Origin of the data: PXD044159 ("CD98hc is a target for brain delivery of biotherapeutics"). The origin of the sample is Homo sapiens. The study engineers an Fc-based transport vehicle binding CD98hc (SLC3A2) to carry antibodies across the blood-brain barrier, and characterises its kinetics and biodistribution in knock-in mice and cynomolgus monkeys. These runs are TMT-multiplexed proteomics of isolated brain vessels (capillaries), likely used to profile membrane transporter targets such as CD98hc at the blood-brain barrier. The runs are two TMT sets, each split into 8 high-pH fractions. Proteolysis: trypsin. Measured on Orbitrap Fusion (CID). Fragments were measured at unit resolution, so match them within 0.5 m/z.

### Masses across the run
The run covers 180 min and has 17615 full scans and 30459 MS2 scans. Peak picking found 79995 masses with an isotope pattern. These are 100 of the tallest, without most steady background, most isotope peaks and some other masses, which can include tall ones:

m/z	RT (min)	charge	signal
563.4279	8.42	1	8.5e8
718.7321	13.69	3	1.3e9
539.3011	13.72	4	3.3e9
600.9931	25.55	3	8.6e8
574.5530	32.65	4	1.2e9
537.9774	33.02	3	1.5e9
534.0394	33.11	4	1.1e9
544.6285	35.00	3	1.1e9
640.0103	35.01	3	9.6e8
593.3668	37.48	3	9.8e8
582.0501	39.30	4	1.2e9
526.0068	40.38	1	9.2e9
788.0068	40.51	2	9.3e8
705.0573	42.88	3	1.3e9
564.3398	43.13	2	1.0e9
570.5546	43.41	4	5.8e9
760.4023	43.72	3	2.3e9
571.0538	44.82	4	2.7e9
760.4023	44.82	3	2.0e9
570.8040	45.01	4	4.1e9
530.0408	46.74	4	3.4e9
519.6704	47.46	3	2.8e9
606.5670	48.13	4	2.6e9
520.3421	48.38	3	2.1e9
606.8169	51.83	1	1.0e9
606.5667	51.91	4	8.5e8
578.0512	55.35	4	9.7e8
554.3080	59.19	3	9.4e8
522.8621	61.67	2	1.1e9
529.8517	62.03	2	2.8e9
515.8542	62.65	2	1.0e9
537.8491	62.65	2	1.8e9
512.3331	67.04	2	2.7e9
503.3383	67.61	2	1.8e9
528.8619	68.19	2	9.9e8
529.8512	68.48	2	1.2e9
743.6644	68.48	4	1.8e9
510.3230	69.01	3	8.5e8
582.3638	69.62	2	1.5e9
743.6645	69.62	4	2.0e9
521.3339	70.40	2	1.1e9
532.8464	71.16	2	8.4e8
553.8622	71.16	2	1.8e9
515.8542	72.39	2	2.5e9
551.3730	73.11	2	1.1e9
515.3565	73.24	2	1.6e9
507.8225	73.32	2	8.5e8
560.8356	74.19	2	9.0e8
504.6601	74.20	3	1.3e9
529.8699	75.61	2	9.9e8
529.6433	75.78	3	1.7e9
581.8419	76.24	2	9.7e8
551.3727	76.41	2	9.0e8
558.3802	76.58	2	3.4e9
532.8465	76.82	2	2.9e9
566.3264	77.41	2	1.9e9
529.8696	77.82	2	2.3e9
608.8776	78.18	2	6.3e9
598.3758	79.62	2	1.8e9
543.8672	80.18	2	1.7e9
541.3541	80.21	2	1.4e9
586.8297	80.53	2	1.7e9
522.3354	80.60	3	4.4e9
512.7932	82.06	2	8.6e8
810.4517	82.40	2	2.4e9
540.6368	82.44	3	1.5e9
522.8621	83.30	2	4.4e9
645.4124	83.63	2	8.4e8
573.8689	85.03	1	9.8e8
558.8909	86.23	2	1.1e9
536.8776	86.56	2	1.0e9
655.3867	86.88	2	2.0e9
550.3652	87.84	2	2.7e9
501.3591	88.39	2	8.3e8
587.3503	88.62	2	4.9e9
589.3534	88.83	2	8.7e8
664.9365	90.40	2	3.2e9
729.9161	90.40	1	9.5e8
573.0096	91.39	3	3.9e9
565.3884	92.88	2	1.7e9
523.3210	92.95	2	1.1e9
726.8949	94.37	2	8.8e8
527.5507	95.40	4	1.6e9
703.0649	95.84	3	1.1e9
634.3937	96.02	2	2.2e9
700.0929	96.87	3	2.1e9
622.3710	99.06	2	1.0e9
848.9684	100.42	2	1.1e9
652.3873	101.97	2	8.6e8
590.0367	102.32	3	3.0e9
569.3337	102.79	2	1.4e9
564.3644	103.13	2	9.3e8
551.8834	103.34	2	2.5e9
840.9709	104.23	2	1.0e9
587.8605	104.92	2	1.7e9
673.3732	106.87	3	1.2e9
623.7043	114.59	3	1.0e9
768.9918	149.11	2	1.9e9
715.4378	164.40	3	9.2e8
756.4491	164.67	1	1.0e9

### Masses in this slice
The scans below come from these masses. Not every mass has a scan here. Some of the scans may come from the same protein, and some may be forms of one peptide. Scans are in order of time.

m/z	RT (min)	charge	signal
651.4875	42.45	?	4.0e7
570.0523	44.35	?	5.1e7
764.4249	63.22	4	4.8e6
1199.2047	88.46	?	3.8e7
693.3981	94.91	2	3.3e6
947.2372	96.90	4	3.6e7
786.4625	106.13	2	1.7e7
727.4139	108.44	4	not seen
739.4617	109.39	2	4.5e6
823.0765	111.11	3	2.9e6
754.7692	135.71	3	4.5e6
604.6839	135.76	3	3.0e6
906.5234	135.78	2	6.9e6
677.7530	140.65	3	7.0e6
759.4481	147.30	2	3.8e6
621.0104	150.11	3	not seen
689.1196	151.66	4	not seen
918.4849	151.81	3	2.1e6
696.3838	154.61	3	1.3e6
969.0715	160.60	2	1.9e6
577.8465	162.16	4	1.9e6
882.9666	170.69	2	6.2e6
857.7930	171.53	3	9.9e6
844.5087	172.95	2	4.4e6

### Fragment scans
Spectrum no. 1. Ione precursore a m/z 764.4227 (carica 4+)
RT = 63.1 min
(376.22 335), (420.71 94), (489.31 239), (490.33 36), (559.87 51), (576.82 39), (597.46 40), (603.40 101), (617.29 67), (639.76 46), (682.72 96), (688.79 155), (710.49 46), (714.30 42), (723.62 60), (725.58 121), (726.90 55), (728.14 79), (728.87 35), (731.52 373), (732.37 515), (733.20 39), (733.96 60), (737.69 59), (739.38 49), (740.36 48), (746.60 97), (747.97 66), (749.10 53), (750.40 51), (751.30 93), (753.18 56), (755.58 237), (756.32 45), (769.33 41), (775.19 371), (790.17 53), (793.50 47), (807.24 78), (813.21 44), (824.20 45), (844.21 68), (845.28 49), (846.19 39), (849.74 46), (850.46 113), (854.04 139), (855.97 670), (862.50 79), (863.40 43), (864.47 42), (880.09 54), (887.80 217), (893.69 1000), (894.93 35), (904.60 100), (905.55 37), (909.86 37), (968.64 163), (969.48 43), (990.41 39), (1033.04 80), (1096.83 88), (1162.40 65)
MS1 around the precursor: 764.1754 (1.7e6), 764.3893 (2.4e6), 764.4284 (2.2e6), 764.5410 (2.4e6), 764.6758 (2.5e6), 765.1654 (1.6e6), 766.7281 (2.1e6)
Fragment ions: 376.22 y1, 489.31 y2, 617.29 y3, 731.52 y4, 862.50 y5, 990.41 y6, 420.71 b4^2, 682.72 b11^2, 739.38 b13^2, 790.17 b14^2, 854.04 b15^2, 904.60 b16^2, 968.64 b17^2, 1096.83 b19^2, 490.33 y2+i, 863.40 y5+i
Putative peptide: (+229.16)-GPVK(+229.16)PTGGPGGGGTQTQQQMNQLK(+229.16) as its M+1 isotope
P(correct): 75%
Also possible: (+229.16)-GPVK(+229.16)PTGGPGGGGTQTQ(+0.98)QQMNQLK(+229.16) (5%); none of these (20%)

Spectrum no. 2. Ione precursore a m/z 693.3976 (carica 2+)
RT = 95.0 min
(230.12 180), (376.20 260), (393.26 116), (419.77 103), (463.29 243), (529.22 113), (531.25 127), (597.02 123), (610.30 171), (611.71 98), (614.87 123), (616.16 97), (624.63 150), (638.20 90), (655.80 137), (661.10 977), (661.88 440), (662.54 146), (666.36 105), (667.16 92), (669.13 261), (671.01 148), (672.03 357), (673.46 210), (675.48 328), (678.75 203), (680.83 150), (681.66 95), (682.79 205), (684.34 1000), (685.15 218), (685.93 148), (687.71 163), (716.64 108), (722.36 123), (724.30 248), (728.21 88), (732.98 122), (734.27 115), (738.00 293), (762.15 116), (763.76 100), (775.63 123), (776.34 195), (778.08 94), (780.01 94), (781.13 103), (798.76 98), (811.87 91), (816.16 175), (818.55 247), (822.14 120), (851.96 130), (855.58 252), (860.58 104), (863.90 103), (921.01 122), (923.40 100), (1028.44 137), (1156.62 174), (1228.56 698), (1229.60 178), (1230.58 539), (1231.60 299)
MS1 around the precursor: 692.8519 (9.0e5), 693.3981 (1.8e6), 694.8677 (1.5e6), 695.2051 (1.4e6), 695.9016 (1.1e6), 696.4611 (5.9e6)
Fragment ions: 376.20 y1, 463.29 y2, 610.30 y3, 724.30 y4, 531.25 b3, 776.34 b5, 923.40 b6, 684.34 prec-H2O^2
Putative peptide: (+229.16)-STLMNFSK(+229.16)
P(correct): 98%
Also possible: n/a

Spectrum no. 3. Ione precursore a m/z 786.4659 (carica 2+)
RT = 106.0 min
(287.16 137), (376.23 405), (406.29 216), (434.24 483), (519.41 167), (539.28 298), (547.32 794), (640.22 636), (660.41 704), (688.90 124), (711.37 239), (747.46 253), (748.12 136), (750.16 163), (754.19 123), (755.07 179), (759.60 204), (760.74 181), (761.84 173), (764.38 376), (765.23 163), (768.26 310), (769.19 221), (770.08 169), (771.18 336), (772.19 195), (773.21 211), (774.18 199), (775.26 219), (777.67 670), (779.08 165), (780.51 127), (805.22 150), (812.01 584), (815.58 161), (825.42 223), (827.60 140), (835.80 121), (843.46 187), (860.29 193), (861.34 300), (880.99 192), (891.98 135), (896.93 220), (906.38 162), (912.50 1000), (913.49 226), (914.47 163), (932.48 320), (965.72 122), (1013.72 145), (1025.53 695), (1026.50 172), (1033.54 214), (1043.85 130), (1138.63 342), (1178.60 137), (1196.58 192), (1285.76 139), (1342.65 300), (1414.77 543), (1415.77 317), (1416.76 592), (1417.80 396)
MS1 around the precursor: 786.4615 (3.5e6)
Fragment ions: 376.23 y1, 539.28 y2, 640.22 y3, 711.37 y4, 825.42 y5, 912.50 y6, 1025.53 y7, 1138.63 y8, 1285.76 y9, 287.16 b1, 434.24 b2, 547.32 b3, 660.41 b4, 747.46 b5, 861.34 b6, 932.48 b7, 1033.54 b8, 1196.58 b9, 843.46 b6-H2O, 1178.60 b9-H2O, 406.29 a2, 519.41 a3, 777.67 prec-H2O^2, 913.49 y6+i, 1026.50 y7+i
Putative peptide: (+229.16)-GFIISNATYK(+229.16)
P(correct): 99%
Also possible: n/a

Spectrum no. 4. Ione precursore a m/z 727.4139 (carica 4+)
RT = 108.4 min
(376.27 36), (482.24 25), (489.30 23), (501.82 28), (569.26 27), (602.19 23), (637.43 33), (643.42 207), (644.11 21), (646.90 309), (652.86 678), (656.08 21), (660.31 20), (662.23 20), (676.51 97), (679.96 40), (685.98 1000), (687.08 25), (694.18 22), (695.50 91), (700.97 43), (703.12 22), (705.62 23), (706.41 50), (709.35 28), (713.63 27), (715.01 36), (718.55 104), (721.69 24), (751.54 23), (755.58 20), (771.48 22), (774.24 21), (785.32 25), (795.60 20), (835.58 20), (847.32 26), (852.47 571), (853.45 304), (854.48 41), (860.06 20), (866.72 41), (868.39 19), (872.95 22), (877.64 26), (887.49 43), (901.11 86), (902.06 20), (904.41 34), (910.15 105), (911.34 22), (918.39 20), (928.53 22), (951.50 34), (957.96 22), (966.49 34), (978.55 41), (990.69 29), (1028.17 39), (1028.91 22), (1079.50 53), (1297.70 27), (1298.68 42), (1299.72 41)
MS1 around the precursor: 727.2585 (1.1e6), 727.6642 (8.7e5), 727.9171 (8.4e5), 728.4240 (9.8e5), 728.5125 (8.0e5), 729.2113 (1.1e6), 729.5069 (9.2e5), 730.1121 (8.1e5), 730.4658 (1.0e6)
Fragment ions: none
Putative peptide: unknown

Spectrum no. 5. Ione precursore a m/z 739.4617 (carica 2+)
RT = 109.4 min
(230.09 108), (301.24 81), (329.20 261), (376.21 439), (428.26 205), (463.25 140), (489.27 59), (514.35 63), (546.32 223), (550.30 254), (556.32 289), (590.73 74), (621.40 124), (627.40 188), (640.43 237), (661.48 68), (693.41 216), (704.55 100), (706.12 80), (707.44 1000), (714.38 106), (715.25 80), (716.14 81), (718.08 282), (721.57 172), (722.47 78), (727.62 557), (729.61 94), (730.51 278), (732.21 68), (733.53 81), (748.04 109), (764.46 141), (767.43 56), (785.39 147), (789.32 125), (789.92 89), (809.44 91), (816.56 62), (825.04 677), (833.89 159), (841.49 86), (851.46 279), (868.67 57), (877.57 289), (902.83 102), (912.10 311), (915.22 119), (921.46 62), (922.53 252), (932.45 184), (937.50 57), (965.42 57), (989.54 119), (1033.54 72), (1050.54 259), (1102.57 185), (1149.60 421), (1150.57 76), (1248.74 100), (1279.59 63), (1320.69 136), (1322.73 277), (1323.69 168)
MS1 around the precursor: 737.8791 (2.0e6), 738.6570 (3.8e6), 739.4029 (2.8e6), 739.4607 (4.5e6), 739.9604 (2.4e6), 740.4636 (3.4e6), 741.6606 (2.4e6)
Fragment ions: 376.21 y1, 489.27 y2, 546.32 y3, 693.41 y4, 764.46 y5, 851.46 y6, 922.53 y7, 1050.54 y8, 1149.60 y9, 329.20 b1, 428.26 b2, 556.32 b3, 627.40 b4, 714.38 b5, 785.39 b6, 932.45 b7, 989.54 b8, 1102.57 b9, 1033.54 y8-NH3, 767.43 b6-H2O, 301.24 a1, 730.51 prec-H2O^2, 1150.57 y9+i
Putative peptide: (+229.16)-VVQASAFGIK(+229.16)
P(correct): 99%
Also possible: n/a

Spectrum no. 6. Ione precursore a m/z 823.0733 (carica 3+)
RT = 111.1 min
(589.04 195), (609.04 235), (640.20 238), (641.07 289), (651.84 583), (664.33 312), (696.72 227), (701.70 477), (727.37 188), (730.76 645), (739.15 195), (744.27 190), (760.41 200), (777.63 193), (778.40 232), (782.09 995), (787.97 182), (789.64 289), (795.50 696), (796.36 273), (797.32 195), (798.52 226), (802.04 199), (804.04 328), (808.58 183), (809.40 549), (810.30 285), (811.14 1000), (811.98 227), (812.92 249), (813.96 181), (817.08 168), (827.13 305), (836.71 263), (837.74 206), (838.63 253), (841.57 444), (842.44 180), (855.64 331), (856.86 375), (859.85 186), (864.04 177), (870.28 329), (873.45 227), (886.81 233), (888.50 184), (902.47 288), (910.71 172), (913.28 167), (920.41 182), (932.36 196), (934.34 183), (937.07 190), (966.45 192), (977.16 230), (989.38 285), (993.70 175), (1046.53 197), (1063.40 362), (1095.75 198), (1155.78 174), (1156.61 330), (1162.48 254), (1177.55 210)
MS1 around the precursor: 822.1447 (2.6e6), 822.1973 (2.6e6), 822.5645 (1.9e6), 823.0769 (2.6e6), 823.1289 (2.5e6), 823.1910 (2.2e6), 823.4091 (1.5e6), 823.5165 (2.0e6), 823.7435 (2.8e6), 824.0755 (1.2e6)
Fragment ions: 664.33 y3, 795.50 y4, 932.36 y5, 989.38 y6, 1177.55 y8, 1063.40 b7, 1162.48 b8, 902.47 b14^2, 966.45 b15^2, 1046.53 b16^2, 730.76 b11-H2O^2, 796.36 y4+i
Putative peptide: (+229.16)-GLWMSC(+57.02)VVQSTGHMQC(+57.02)K(+229.16)
P(correct): 99%
Also possible: n/a

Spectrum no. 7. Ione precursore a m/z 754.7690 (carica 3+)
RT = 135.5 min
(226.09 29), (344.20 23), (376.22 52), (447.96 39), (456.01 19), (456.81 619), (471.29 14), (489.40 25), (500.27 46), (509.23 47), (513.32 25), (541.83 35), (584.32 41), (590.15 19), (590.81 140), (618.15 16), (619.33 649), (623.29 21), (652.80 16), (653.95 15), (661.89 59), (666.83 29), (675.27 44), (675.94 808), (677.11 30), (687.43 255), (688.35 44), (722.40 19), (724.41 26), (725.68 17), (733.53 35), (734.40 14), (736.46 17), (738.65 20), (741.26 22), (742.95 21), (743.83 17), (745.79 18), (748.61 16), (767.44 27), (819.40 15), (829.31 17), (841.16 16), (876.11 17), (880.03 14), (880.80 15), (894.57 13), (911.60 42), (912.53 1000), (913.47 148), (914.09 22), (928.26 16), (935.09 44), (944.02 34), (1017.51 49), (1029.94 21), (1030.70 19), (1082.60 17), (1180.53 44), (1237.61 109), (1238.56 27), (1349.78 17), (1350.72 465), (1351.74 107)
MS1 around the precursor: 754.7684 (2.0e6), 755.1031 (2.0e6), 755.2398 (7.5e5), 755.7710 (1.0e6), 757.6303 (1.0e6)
Fragment ions: 376.22 y1, 489.40 y2, 687.43 y4, 344.20 y4^2, 912.53 y6, 456.81 y6^2, 513.32 y7^2, 1082.60 y8, 541.83 y8^2, 623.29 y9^2, 584.32 b3, 1017.51 b7, 1180.53 b8, 590.81 b8^2, 1237.61 b9, 619.33 b9^2, 1350.72 b10, 675.94 b10^2, 724.41 b11^2, 666.83 b10-H2O^2, 935.09 b15-H2O^2, 688.35 y4+i, 913.47 y6+i, 1238.56 b9+i, 1351.74 b10+i
Putative peptide: (+229.16)-QILTC(+57.02)TAYGIPQPTIK(+229.16)
P(correct): 99%
Also possible: n/a

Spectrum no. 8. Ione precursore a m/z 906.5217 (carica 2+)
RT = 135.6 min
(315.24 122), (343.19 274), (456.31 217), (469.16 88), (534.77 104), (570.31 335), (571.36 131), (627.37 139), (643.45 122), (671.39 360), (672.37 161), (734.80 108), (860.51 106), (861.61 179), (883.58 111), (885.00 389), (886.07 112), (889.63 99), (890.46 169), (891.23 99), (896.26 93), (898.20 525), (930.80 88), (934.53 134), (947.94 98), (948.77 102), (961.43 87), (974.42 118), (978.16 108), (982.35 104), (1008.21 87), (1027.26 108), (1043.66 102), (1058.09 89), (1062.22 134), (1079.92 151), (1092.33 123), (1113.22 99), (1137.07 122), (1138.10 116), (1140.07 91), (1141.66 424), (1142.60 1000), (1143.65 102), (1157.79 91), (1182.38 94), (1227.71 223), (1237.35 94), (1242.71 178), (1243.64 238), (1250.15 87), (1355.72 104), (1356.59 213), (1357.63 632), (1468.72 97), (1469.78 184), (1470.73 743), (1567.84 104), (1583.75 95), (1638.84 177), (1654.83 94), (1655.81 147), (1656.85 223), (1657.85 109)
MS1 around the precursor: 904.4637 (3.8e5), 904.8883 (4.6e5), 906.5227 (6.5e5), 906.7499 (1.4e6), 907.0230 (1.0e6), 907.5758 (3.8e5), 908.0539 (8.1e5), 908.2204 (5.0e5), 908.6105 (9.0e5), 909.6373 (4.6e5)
Fragment ions: 1141.66 y10, 1242.71 y11, 1356.59 y12, 1469.78 y13, 343.19 b1, 456.31 b2, 570.31 b3, 671.39 b4, 315.24 a1, 643.45 a4, 571.36 b3+i, 672.37 b4+i
Putative peptide: (+229.16)-ILNTPNC(+57.02)ALQIVAR
P(correct): 90%
Also possible: n/a

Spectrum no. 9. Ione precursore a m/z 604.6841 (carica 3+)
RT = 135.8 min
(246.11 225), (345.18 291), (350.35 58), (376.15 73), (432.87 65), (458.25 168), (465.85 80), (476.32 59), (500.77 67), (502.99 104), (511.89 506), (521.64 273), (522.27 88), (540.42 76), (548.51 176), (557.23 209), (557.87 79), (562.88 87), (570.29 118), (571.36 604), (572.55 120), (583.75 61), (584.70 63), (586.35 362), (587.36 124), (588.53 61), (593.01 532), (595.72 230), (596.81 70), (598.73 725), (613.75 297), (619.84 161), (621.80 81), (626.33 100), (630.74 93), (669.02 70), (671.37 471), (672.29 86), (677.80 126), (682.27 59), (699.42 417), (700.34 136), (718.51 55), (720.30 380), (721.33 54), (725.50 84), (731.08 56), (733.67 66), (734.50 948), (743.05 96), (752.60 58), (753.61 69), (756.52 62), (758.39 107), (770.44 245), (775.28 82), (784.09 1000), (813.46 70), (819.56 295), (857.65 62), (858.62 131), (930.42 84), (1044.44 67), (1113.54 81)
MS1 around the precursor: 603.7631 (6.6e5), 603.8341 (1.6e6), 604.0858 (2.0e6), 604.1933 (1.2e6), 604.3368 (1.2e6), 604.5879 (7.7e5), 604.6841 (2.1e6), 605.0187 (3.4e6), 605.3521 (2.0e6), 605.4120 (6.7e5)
Fragment ions: 246.11 y2, 345.18 y3, 458.25 y4, 586.35 y5, 699.42 y6, 350.35 y6^2, 770.44 y7, 930.42 y8, 465.85 y8^2, 1044.44 y9, 571.36 y10^2, 621.80 y11^2, 570.29 b3, 671.37 b4, 521.64 b7^2, 1113.54 b8, 557.23 b8^2, 613.75 b9^2, 677.80 b10^2, 734.50 b11^2, 784.09 b12^2, 819.56 b13^2, 669.02 b10-H2O^2, 725.50 b11-H2O^2, 598.73 prec-H2O^3, 587.36 y5+i, 672.29 b4+i, 700.34 y6+i
Putative peptide: (+229.16)-ILNTPNC(+57.02)ALQIVAR
P(correct): 99%
Also possible: n/a

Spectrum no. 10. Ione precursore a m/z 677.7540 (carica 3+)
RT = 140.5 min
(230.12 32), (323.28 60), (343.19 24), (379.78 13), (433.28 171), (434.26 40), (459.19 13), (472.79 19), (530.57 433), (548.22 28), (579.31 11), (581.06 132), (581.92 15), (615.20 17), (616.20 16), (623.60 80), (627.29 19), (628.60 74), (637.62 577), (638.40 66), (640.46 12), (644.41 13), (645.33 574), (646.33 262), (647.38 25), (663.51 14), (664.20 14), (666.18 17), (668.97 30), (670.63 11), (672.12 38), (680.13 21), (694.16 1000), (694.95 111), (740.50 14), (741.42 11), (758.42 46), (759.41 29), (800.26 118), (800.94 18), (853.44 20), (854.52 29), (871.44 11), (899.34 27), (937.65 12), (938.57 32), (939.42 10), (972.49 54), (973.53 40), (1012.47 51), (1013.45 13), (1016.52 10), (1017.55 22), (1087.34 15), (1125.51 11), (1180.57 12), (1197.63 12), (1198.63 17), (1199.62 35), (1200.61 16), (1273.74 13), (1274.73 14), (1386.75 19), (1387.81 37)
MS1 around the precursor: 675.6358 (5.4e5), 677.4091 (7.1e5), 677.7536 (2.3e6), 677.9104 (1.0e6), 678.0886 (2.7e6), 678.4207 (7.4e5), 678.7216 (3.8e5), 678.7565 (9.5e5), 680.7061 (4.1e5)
Fragment ions: 433.28 y2, 548.22 y3, 645.33 y4, 323.28 y4^2, 758.42 y5, 972.49 y7, 530.57 b5^2, 581.06 b6^2, 637.62 b7^2, 694.16 b8^2, 800.26 b10^2, 854.52 y6-NH3, 434.26 y2+i, 646.33 y4+i, 759.41 y5+i, 973.53 y7+i
Putative peptide: (+229.16)-K(+229.16)FPLDTLIPDGK(+229.16)
P(correct): 99%
Also possible: n/a

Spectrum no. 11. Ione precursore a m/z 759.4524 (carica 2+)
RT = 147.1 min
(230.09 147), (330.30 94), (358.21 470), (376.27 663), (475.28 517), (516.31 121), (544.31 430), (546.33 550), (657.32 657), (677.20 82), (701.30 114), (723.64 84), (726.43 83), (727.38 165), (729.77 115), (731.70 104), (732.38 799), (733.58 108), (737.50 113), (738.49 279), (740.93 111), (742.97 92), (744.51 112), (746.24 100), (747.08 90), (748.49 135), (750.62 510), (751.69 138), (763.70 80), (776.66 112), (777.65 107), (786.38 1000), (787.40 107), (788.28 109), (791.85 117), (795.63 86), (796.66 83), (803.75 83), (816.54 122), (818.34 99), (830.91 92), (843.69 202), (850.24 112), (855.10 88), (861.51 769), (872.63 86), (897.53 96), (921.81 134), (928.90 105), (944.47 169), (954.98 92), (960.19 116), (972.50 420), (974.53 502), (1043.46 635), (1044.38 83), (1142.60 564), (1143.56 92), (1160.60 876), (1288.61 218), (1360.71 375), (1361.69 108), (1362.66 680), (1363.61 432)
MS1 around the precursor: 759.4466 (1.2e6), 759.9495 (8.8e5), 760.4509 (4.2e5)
Fragment ions: 376.27 y1, 475.28 y2, 546.33 y3, 732.38 y4, 861.51 y5, 974.53 y6, 1160.60 y7, 358.21 b1, 544.31 b2, 657.32 b3, 786.38 b4, 972.50 b5, 1043.46 b6, 1142.60 b7, 330.30 a1, 516.31 a2, 944.47 a5, 750.62 prec-H2O^2, 787.40 b4+i, 1044.38 b6+i
Putative peptide: (+229.16)-QWLEWAVK(+229.16)
P(correct): 90%
Also possible: n/a

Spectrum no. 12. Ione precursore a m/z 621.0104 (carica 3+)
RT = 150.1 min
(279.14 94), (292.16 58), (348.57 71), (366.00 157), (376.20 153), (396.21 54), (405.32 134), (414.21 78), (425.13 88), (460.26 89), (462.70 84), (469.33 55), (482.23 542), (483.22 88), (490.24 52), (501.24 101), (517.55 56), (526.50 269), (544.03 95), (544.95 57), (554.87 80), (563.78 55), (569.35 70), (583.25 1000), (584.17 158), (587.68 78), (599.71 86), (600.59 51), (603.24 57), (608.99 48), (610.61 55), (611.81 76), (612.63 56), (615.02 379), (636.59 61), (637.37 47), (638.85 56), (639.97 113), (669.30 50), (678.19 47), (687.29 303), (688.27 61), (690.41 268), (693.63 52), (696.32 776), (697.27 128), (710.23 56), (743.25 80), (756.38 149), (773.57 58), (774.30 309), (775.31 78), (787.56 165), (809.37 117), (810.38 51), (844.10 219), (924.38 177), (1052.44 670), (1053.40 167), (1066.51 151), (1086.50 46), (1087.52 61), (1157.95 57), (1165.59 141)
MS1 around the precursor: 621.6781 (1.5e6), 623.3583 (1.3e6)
Fragment ions: 425.13 y3, 482.23 y4, 583.25 y5, 292.16 y5^2, 696.32 y6, 809.37 y7, 405.32 y7^2, 924.38 y8, 462.70 y8^2, 1087.52 y9, 544.03 y9^2, 587.68 y10^2, 414.21 b2, 501.24 b3, 687.29 b4, 774.30 b5, 1052.44 b7, 526.50 b7^2, 1165.59 b8, 639.97 b9^2, 690.41 b10^2, 787.56 b12^2, 844.10 b13^2, 669.30 b4-H2O, 756.38 b5-H2O, 615.02 prec-H2O^3, 584.17 y5+i, 688.27 b4+i, 697.27 y6+i, 775.31 b5+i, 810.38 y7+i, 1053.40 b7+i
Putative peptide: (+229.16)-ALSWSYDILTGHIR
P(correct): 99%
Also possible: n/a

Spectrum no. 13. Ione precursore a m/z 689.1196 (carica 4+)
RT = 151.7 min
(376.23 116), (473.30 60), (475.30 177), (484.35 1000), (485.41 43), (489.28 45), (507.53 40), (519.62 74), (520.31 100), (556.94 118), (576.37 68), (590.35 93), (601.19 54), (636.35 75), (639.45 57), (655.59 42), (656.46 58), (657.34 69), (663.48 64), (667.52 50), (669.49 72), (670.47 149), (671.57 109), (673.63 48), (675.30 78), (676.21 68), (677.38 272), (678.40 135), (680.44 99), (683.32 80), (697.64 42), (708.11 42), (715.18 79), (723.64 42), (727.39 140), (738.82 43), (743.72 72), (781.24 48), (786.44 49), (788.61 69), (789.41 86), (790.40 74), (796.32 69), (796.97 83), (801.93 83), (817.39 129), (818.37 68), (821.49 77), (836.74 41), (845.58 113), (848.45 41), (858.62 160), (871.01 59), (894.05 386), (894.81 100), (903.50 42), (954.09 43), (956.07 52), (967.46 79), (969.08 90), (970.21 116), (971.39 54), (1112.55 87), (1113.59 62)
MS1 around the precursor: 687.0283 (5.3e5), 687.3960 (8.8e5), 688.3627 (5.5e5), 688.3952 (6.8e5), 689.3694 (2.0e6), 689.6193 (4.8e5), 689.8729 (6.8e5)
Fragment ions: 376.23 y1, 967.46 y7, 484.35 y7^2, 669.49 y10^2, 821.49 y13^2, 871.01 y14^2, 969.08 y16^2, 489.28 b2, 817.39 b5, 1112.55 b8, 556.94 b8^2, 680.44 b10^2, 801.93 b12^2, 858.62 b13^2, 894.05 b14^2, 789.41 a5, 818.37 b5+i, 1113.59 b8+i
Putative peptide: (+229.16)-MQSLQPVVSC(+57.02)GWLAPPPN(+0.98)GQK(+229.16)
P(correct): 80%
Also possible: (+229.16)-MQSLQPVVSC(+57.02)GWLAPPPNGQ(+0.98)K(+229.16) (15%)

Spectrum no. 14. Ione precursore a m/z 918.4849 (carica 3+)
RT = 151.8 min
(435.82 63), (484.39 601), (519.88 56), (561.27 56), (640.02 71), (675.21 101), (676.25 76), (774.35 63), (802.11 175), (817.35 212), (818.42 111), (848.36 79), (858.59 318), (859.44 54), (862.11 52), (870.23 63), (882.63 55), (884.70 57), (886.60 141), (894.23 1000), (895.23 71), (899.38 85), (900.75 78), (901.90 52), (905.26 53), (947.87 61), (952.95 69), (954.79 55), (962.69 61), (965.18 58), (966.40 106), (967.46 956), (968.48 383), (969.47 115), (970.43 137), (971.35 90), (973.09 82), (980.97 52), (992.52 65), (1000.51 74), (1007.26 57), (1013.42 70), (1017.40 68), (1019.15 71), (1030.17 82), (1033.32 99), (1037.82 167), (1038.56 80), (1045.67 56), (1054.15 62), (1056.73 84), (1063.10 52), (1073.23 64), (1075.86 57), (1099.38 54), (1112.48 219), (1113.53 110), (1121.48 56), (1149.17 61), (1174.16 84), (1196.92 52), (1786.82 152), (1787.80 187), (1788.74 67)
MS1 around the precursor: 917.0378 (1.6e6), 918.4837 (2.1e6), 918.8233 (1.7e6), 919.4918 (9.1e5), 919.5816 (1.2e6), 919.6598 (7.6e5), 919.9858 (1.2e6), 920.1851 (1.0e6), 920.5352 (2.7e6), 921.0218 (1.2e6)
Fragment ions: 561.27 y3, 870.23 y6, 435.82 y6^2, 967.46 y7, 484.39 y7^2, 1038.56 y8, 519.88 y8^2, 1033.32 y17^2, 1196.92 y20^2, 817.35 b5, 1013.42 b7, 1112.48 b8, 802.11 b12^2, 858.59 b13^2, 1786.82 b14, 894.23 b14^2, 818.42 b5+i, 968.48 y7+i, 1113.53 b8+i, 1787.80 b14+i
Putative peptide: (+229.16)-MQSLQPVVSC(+57.02)GWLAPPPN(+0.98)GQK(+229.16)
P(correct): 90%
Also possible: n/a

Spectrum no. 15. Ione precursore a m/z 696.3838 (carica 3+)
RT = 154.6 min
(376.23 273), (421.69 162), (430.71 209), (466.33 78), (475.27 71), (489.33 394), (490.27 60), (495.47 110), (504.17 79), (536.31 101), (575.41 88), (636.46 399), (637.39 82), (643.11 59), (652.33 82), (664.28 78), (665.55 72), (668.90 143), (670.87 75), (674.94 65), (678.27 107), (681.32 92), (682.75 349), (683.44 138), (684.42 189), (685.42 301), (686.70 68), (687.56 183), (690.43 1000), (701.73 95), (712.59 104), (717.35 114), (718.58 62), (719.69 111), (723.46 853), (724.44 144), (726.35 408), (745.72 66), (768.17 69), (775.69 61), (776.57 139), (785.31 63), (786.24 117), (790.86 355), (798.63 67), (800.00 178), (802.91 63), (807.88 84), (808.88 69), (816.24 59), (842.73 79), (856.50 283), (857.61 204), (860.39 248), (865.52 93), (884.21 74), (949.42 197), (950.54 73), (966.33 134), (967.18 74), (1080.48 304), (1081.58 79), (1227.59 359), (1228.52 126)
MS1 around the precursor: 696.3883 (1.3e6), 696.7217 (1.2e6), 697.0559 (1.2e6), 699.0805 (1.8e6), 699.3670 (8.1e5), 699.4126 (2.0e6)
Fragment ions: 376.23 y1, 489.33 y2, 636.46 y3, 723.46 y4, 860.39 y5, 430.71 y5^2, 504.17 y6^2, 701.73 y9^2, 865.52 y12^2, 685.42 b4, 949.42 b6, 475.27 b6^2, 1080.48 b7, 1227.59 b8, 682.75 b9^2, 726.35 b10^2, 800.00 b11^2, 495.47 y6-H2O^2, 466.33 b6-H2O^2, 717.35 b10-H2O^2, 790.86 b11-H2O^2, 856.50 b12^2 or y12-H2O^2, 690.43 prec-H2O^3, 490.27 y2+i, 637.39 y3+i, 724.44 y4+i, 950.54 b6+i, 1081.58 b7+i, 1228.52 b8+i
Putative peptide: (+229.16)-QVLDTYMFHSFLK(+229.16)
P(correct): 99%
Also possible: n/a

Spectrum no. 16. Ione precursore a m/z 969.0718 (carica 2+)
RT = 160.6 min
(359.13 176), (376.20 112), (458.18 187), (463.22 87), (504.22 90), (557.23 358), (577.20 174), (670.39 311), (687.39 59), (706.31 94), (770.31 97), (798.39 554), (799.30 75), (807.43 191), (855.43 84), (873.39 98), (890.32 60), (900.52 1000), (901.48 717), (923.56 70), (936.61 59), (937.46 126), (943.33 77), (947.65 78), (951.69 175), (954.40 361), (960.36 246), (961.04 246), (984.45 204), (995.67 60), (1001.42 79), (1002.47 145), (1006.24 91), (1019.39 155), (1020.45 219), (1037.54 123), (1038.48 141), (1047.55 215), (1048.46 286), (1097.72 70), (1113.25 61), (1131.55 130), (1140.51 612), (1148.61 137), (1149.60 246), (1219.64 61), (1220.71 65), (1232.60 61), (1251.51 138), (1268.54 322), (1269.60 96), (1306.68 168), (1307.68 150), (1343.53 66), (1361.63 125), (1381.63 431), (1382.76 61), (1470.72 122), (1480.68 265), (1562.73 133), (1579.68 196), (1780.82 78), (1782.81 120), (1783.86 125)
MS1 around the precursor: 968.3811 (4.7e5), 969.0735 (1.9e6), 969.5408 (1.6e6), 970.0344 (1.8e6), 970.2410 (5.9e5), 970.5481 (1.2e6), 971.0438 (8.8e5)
Fragment ions: 376.20 y1, 504.22 y2, 900.52 y6, 1047.55 y7, 1148.61 y8, 1306.68 y10, 890.32 b8, 1037.54 b9, 359.13 y1-NH3, 1131.55 y8-NH3, 873.39 b8-NH3, 1019.39 b9-H2O, 1020.45 b9-NH3, 901.48 y6+i, 1307.68 y10+i
Putative peptide: QILLYSATFPLSVQK(+229.16)
P(correct): 99%
Also possible: n/a

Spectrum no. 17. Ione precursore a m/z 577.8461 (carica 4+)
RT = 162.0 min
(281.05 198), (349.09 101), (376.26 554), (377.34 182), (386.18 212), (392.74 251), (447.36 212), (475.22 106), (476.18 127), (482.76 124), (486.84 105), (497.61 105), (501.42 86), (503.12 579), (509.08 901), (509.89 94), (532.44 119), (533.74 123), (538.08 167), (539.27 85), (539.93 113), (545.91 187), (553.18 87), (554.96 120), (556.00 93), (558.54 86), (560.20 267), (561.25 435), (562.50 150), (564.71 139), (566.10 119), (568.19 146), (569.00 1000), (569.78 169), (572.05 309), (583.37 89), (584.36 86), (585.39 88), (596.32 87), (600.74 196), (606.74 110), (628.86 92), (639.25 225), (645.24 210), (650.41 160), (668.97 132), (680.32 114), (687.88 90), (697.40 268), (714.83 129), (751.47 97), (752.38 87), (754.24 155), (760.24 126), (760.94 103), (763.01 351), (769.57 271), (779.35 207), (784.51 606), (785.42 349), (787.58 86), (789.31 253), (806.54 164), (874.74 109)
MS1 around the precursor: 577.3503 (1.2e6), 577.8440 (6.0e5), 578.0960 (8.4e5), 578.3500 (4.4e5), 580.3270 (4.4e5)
Fragment ions: 376.26 y1, 447.36 y2, 561.25 y3, 600.74 y9^2, 650.41 y10^2, 763.01 y12^2, 806.54 y13^2, 697.40 b4, 784.51 b5, 554.96 b8^2, 668.97 b10^2, 769.57 b12^2, 874.74 b14^2, 377.34 y1+i, 785.42 b5+i
Putative peptide: (+229.16)-LQLLSPQVDINSPINAK(+229.16)
P(correct): 99%
Also possible: n/a

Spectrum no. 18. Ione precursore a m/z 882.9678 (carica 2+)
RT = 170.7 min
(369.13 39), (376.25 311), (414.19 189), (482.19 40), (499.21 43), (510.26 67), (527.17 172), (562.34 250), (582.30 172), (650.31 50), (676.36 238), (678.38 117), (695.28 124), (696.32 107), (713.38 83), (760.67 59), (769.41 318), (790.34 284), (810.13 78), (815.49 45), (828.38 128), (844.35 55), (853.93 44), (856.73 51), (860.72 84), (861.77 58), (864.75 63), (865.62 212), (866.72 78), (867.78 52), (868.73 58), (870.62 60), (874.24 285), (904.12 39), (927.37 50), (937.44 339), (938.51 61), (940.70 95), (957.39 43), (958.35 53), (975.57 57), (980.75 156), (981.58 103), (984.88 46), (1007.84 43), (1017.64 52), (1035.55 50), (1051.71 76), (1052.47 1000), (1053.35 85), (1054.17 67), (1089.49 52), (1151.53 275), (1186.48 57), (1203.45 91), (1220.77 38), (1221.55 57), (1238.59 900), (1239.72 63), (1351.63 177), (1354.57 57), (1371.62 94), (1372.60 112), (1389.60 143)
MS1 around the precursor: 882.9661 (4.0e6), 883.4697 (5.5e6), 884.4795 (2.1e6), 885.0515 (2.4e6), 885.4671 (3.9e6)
Fragment ions: 376.25 y1, 562.34 y2, 676.36 y3, 790.34 y4, 937.44 y5, 1052.47 y6, 1151.53 y7, 1238.59 y8, 1351.63 y9, 769.41 y10^2, 414.19 b3, 527.17 b4, 713.38 b6, 828.38 b7, 975.57 b8, 1089.49 b9, 1203.45 b10, 1389.60 b11, 1035.55 y6-NH3, 1221.55 y8-NH3, 510.26 b4-NH3, 695.28 b6-H2O, 957.39 b8-H2O, 958.35 b8-NH3, 1186.48 b10-NH3, 1371.62 b11-H2O, 1372.60 b11-NH3, 499.21 a4, 874.24 prec-H2O^2, 938.51 y5+i, 1053.35 y6+i, 1239.72 y8+i
Putative peptide: LNWLSVDFNNWK(+229.16)
P(correct): 99%
Also possible: n/a

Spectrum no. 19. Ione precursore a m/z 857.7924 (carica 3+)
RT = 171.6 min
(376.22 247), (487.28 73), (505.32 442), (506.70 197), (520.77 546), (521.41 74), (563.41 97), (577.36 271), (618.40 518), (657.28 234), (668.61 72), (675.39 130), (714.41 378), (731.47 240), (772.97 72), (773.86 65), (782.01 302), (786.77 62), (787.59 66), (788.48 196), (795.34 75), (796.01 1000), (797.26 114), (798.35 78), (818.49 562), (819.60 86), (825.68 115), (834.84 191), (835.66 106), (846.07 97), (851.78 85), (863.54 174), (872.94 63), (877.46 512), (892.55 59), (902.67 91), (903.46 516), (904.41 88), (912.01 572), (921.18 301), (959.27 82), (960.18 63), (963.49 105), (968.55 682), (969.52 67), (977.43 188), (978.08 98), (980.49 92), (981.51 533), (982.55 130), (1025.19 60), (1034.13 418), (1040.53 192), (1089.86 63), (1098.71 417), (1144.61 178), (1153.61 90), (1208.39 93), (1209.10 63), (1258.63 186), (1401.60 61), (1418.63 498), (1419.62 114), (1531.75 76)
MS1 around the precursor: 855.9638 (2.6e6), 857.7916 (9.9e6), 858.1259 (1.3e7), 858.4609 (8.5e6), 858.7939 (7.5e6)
Fragment ions: 376.22 y1, 505.32 y2, 618.40 y3, 731.47 y4, 818.49 y5, 981.51 y6, 1144.61 y7, 1258.63 y8, 1418.63 y9, 1531.75 y10, 834.84 y11^2, 892.55 y12^2, 675.39 b4, 788.48 b5, 903.46 b6, 1040.53 b7, 520.77 b7^2, 1153.61 b8, 577.36 b8^2, 714.41 b10^2, 796.01 b11^2, 877.46 b12^2, 921.18 b13^2, 977.43 b14^2, 1034.13 b15^2, 1098.71 b16^2, 487.28 y2-H2O, 963.49 y6-H2O, 1401.60 y9-NH3, 786.77 b11-H2O^2, 912.01 b13-H2O^2, 968.55 b14-H2O^2, 1025.19 b15-H2O^2, 657.28 b9^2 or b4-H2O, 851.78 prec-H2O^3, 819.60 y5+i, 904.41 b6+i, 982.55 y6+i, 1419.62 y9+i
Putative peptide: (+229.16)-GQFLIDHIC(+57.02)NYYSLLEK(+229.16)
P(correct): 99%
Also possible: n/a

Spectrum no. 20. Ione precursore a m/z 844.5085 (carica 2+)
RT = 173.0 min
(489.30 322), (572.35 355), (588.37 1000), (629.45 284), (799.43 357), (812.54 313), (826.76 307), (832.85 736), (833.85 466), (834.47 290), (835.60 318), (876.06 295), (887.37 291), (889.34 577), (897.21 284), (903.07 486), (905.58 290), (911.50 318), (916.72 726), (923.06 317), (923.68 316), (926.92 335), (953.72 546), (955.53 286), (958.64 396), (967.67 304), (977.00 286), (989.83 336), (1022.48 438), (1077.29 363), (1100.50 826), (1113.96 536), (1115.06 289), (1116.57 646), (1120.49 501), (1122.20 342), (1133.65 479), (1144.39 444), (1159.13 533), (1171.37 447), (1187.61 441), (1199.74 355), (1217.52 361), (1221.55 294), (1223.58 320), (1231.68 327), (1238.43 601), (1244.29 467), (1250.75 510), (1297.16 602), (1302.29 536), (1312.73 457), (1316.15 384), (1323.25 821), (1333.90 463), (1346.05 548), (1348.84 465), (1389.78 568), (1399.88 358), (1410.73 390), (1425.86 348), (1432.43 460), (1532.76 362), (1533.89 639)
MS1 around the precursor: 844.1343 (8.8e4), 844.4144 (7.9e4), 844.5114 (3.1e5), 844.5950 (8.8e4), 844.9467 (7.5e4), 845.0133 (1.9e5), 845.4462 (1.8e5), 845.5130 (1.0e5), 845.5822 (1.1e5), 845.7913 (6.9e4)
Fragment ions: 489.30 y2, 588.37 y3, 889.34 y5, 1116.57 y8, 1187.61 y9, 572.35 b4, 629.45 b5, 799.43 b7, 1100.50 b9, 1199.74 b10, 1312.73 b11, 835.60 prec-H2O^2
Putative peptide: (+229.16)-TGIAGGLWDVLK(+229.16)
P(correct): 99%
Also possible: n/a

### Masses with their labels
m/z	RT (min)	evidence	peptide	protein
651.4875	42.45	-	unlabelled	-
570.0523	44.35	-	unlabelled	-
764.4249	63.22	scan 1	(+229.16)-GPVK(+229.16)PTGGPGGGGTQTQQQMNQLK(+229.16) as its M+1 isotope (modification uncertain)	DDX6
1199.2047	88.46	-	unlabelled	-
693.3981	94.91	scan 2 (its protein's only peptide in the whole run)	(+229.16)-STLMNFSK(+229.16)	STON2 (rests on one peptide)
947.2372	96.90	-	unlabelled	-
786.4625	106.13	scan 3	(+229.16)-GFIISNATYK(+229.16)	FLT1
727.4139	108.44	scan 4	unlabelled	-
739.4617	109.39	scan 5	(+229.16)-VVQASAFGIK(+229.16)	FLT1
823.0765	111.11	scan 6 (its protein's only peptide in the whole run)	(+229.16)-GLWMSC(+57.02)VVQSTGHMQC(+57.02)K(+229.16)	CLDN5 (rests on one peptide)
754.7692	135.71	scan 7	(+229.16)-QILTC(+57.02)TAYGIPQPTIK(+229.16)	FLT1
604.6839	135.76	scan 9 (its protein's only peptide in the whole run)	(+229.16)-ILNTPNC(+57.02)ALQIVAR	CXCL12 (rests on one peptide)
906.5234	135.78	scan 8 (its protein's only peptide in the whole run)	(+229.16)-ILNTPNC(+57.02)ALQIVAR	CXCL12 (rests on one peptide)
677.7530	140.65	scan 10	(+229.16)-K(+229.16)FPLDTLIPDGK(+229.16)	FLT1
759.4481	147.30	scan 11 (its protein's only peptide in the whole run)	(+229.16)-QWLEWAVK(+229.16)	ERG (rests on one peptide)
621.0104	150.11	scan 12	(+229.16)-ALSWSYDILTGHIR	FRMD3
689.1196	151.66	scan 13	(+229.16)-MQSLQPVVSC(+57.02)GWLAPPPN(+0.98)GQK(+229.16) (site uncertain)	SUSD2
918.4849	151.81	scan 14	(+229.16)-MQSLQPVVSC(+57.02)GWLAPPPN(+0.98)GQK(+229.16)	SUSD2
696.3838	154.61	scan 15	(+229.16)-QVLDTYMFHSFLK(+229.16)	DENND3
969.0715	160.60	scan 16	QILLYSATFPLSVQK(+229.16)	DDX6
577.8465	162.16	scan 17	(+229.16)-LQLLSPQVDINSPINAK(+229.16)	FRYL
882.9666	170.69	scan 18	LNWLSVDFNNWK(+229.16)	PTGES3
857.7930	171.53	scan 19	(+229.16)-GQFLIDHIC(+57.02)NYYSLLEK(+229.16)	FRMD3
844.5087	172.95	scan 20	(+229.16)-TGIAGGLWDVLK(+229.16)	MRC1

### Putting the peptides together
- Scans 1 and 16: 2 peptides of Probable ATP-dependent RNA helicase DDX6 (DDX6, P26196). These scans cover residues 23-46 and 272-286 of its 483 residues.
- Scans 3, 5, 7 and 10: 4 peptides of Vascular endothelial growth factor receptor 1 (FLT1, P17948). These scans cover residues 171-182, 191-200, 450-465 and 841-850 of its 1338 residues.
- Scans 12 and 19: 2 peptides of FERM domain-containing protein 3 (FRMD3, A2A2Y4). These scans cover residues 54-70 and 507-520 of its 597 residues.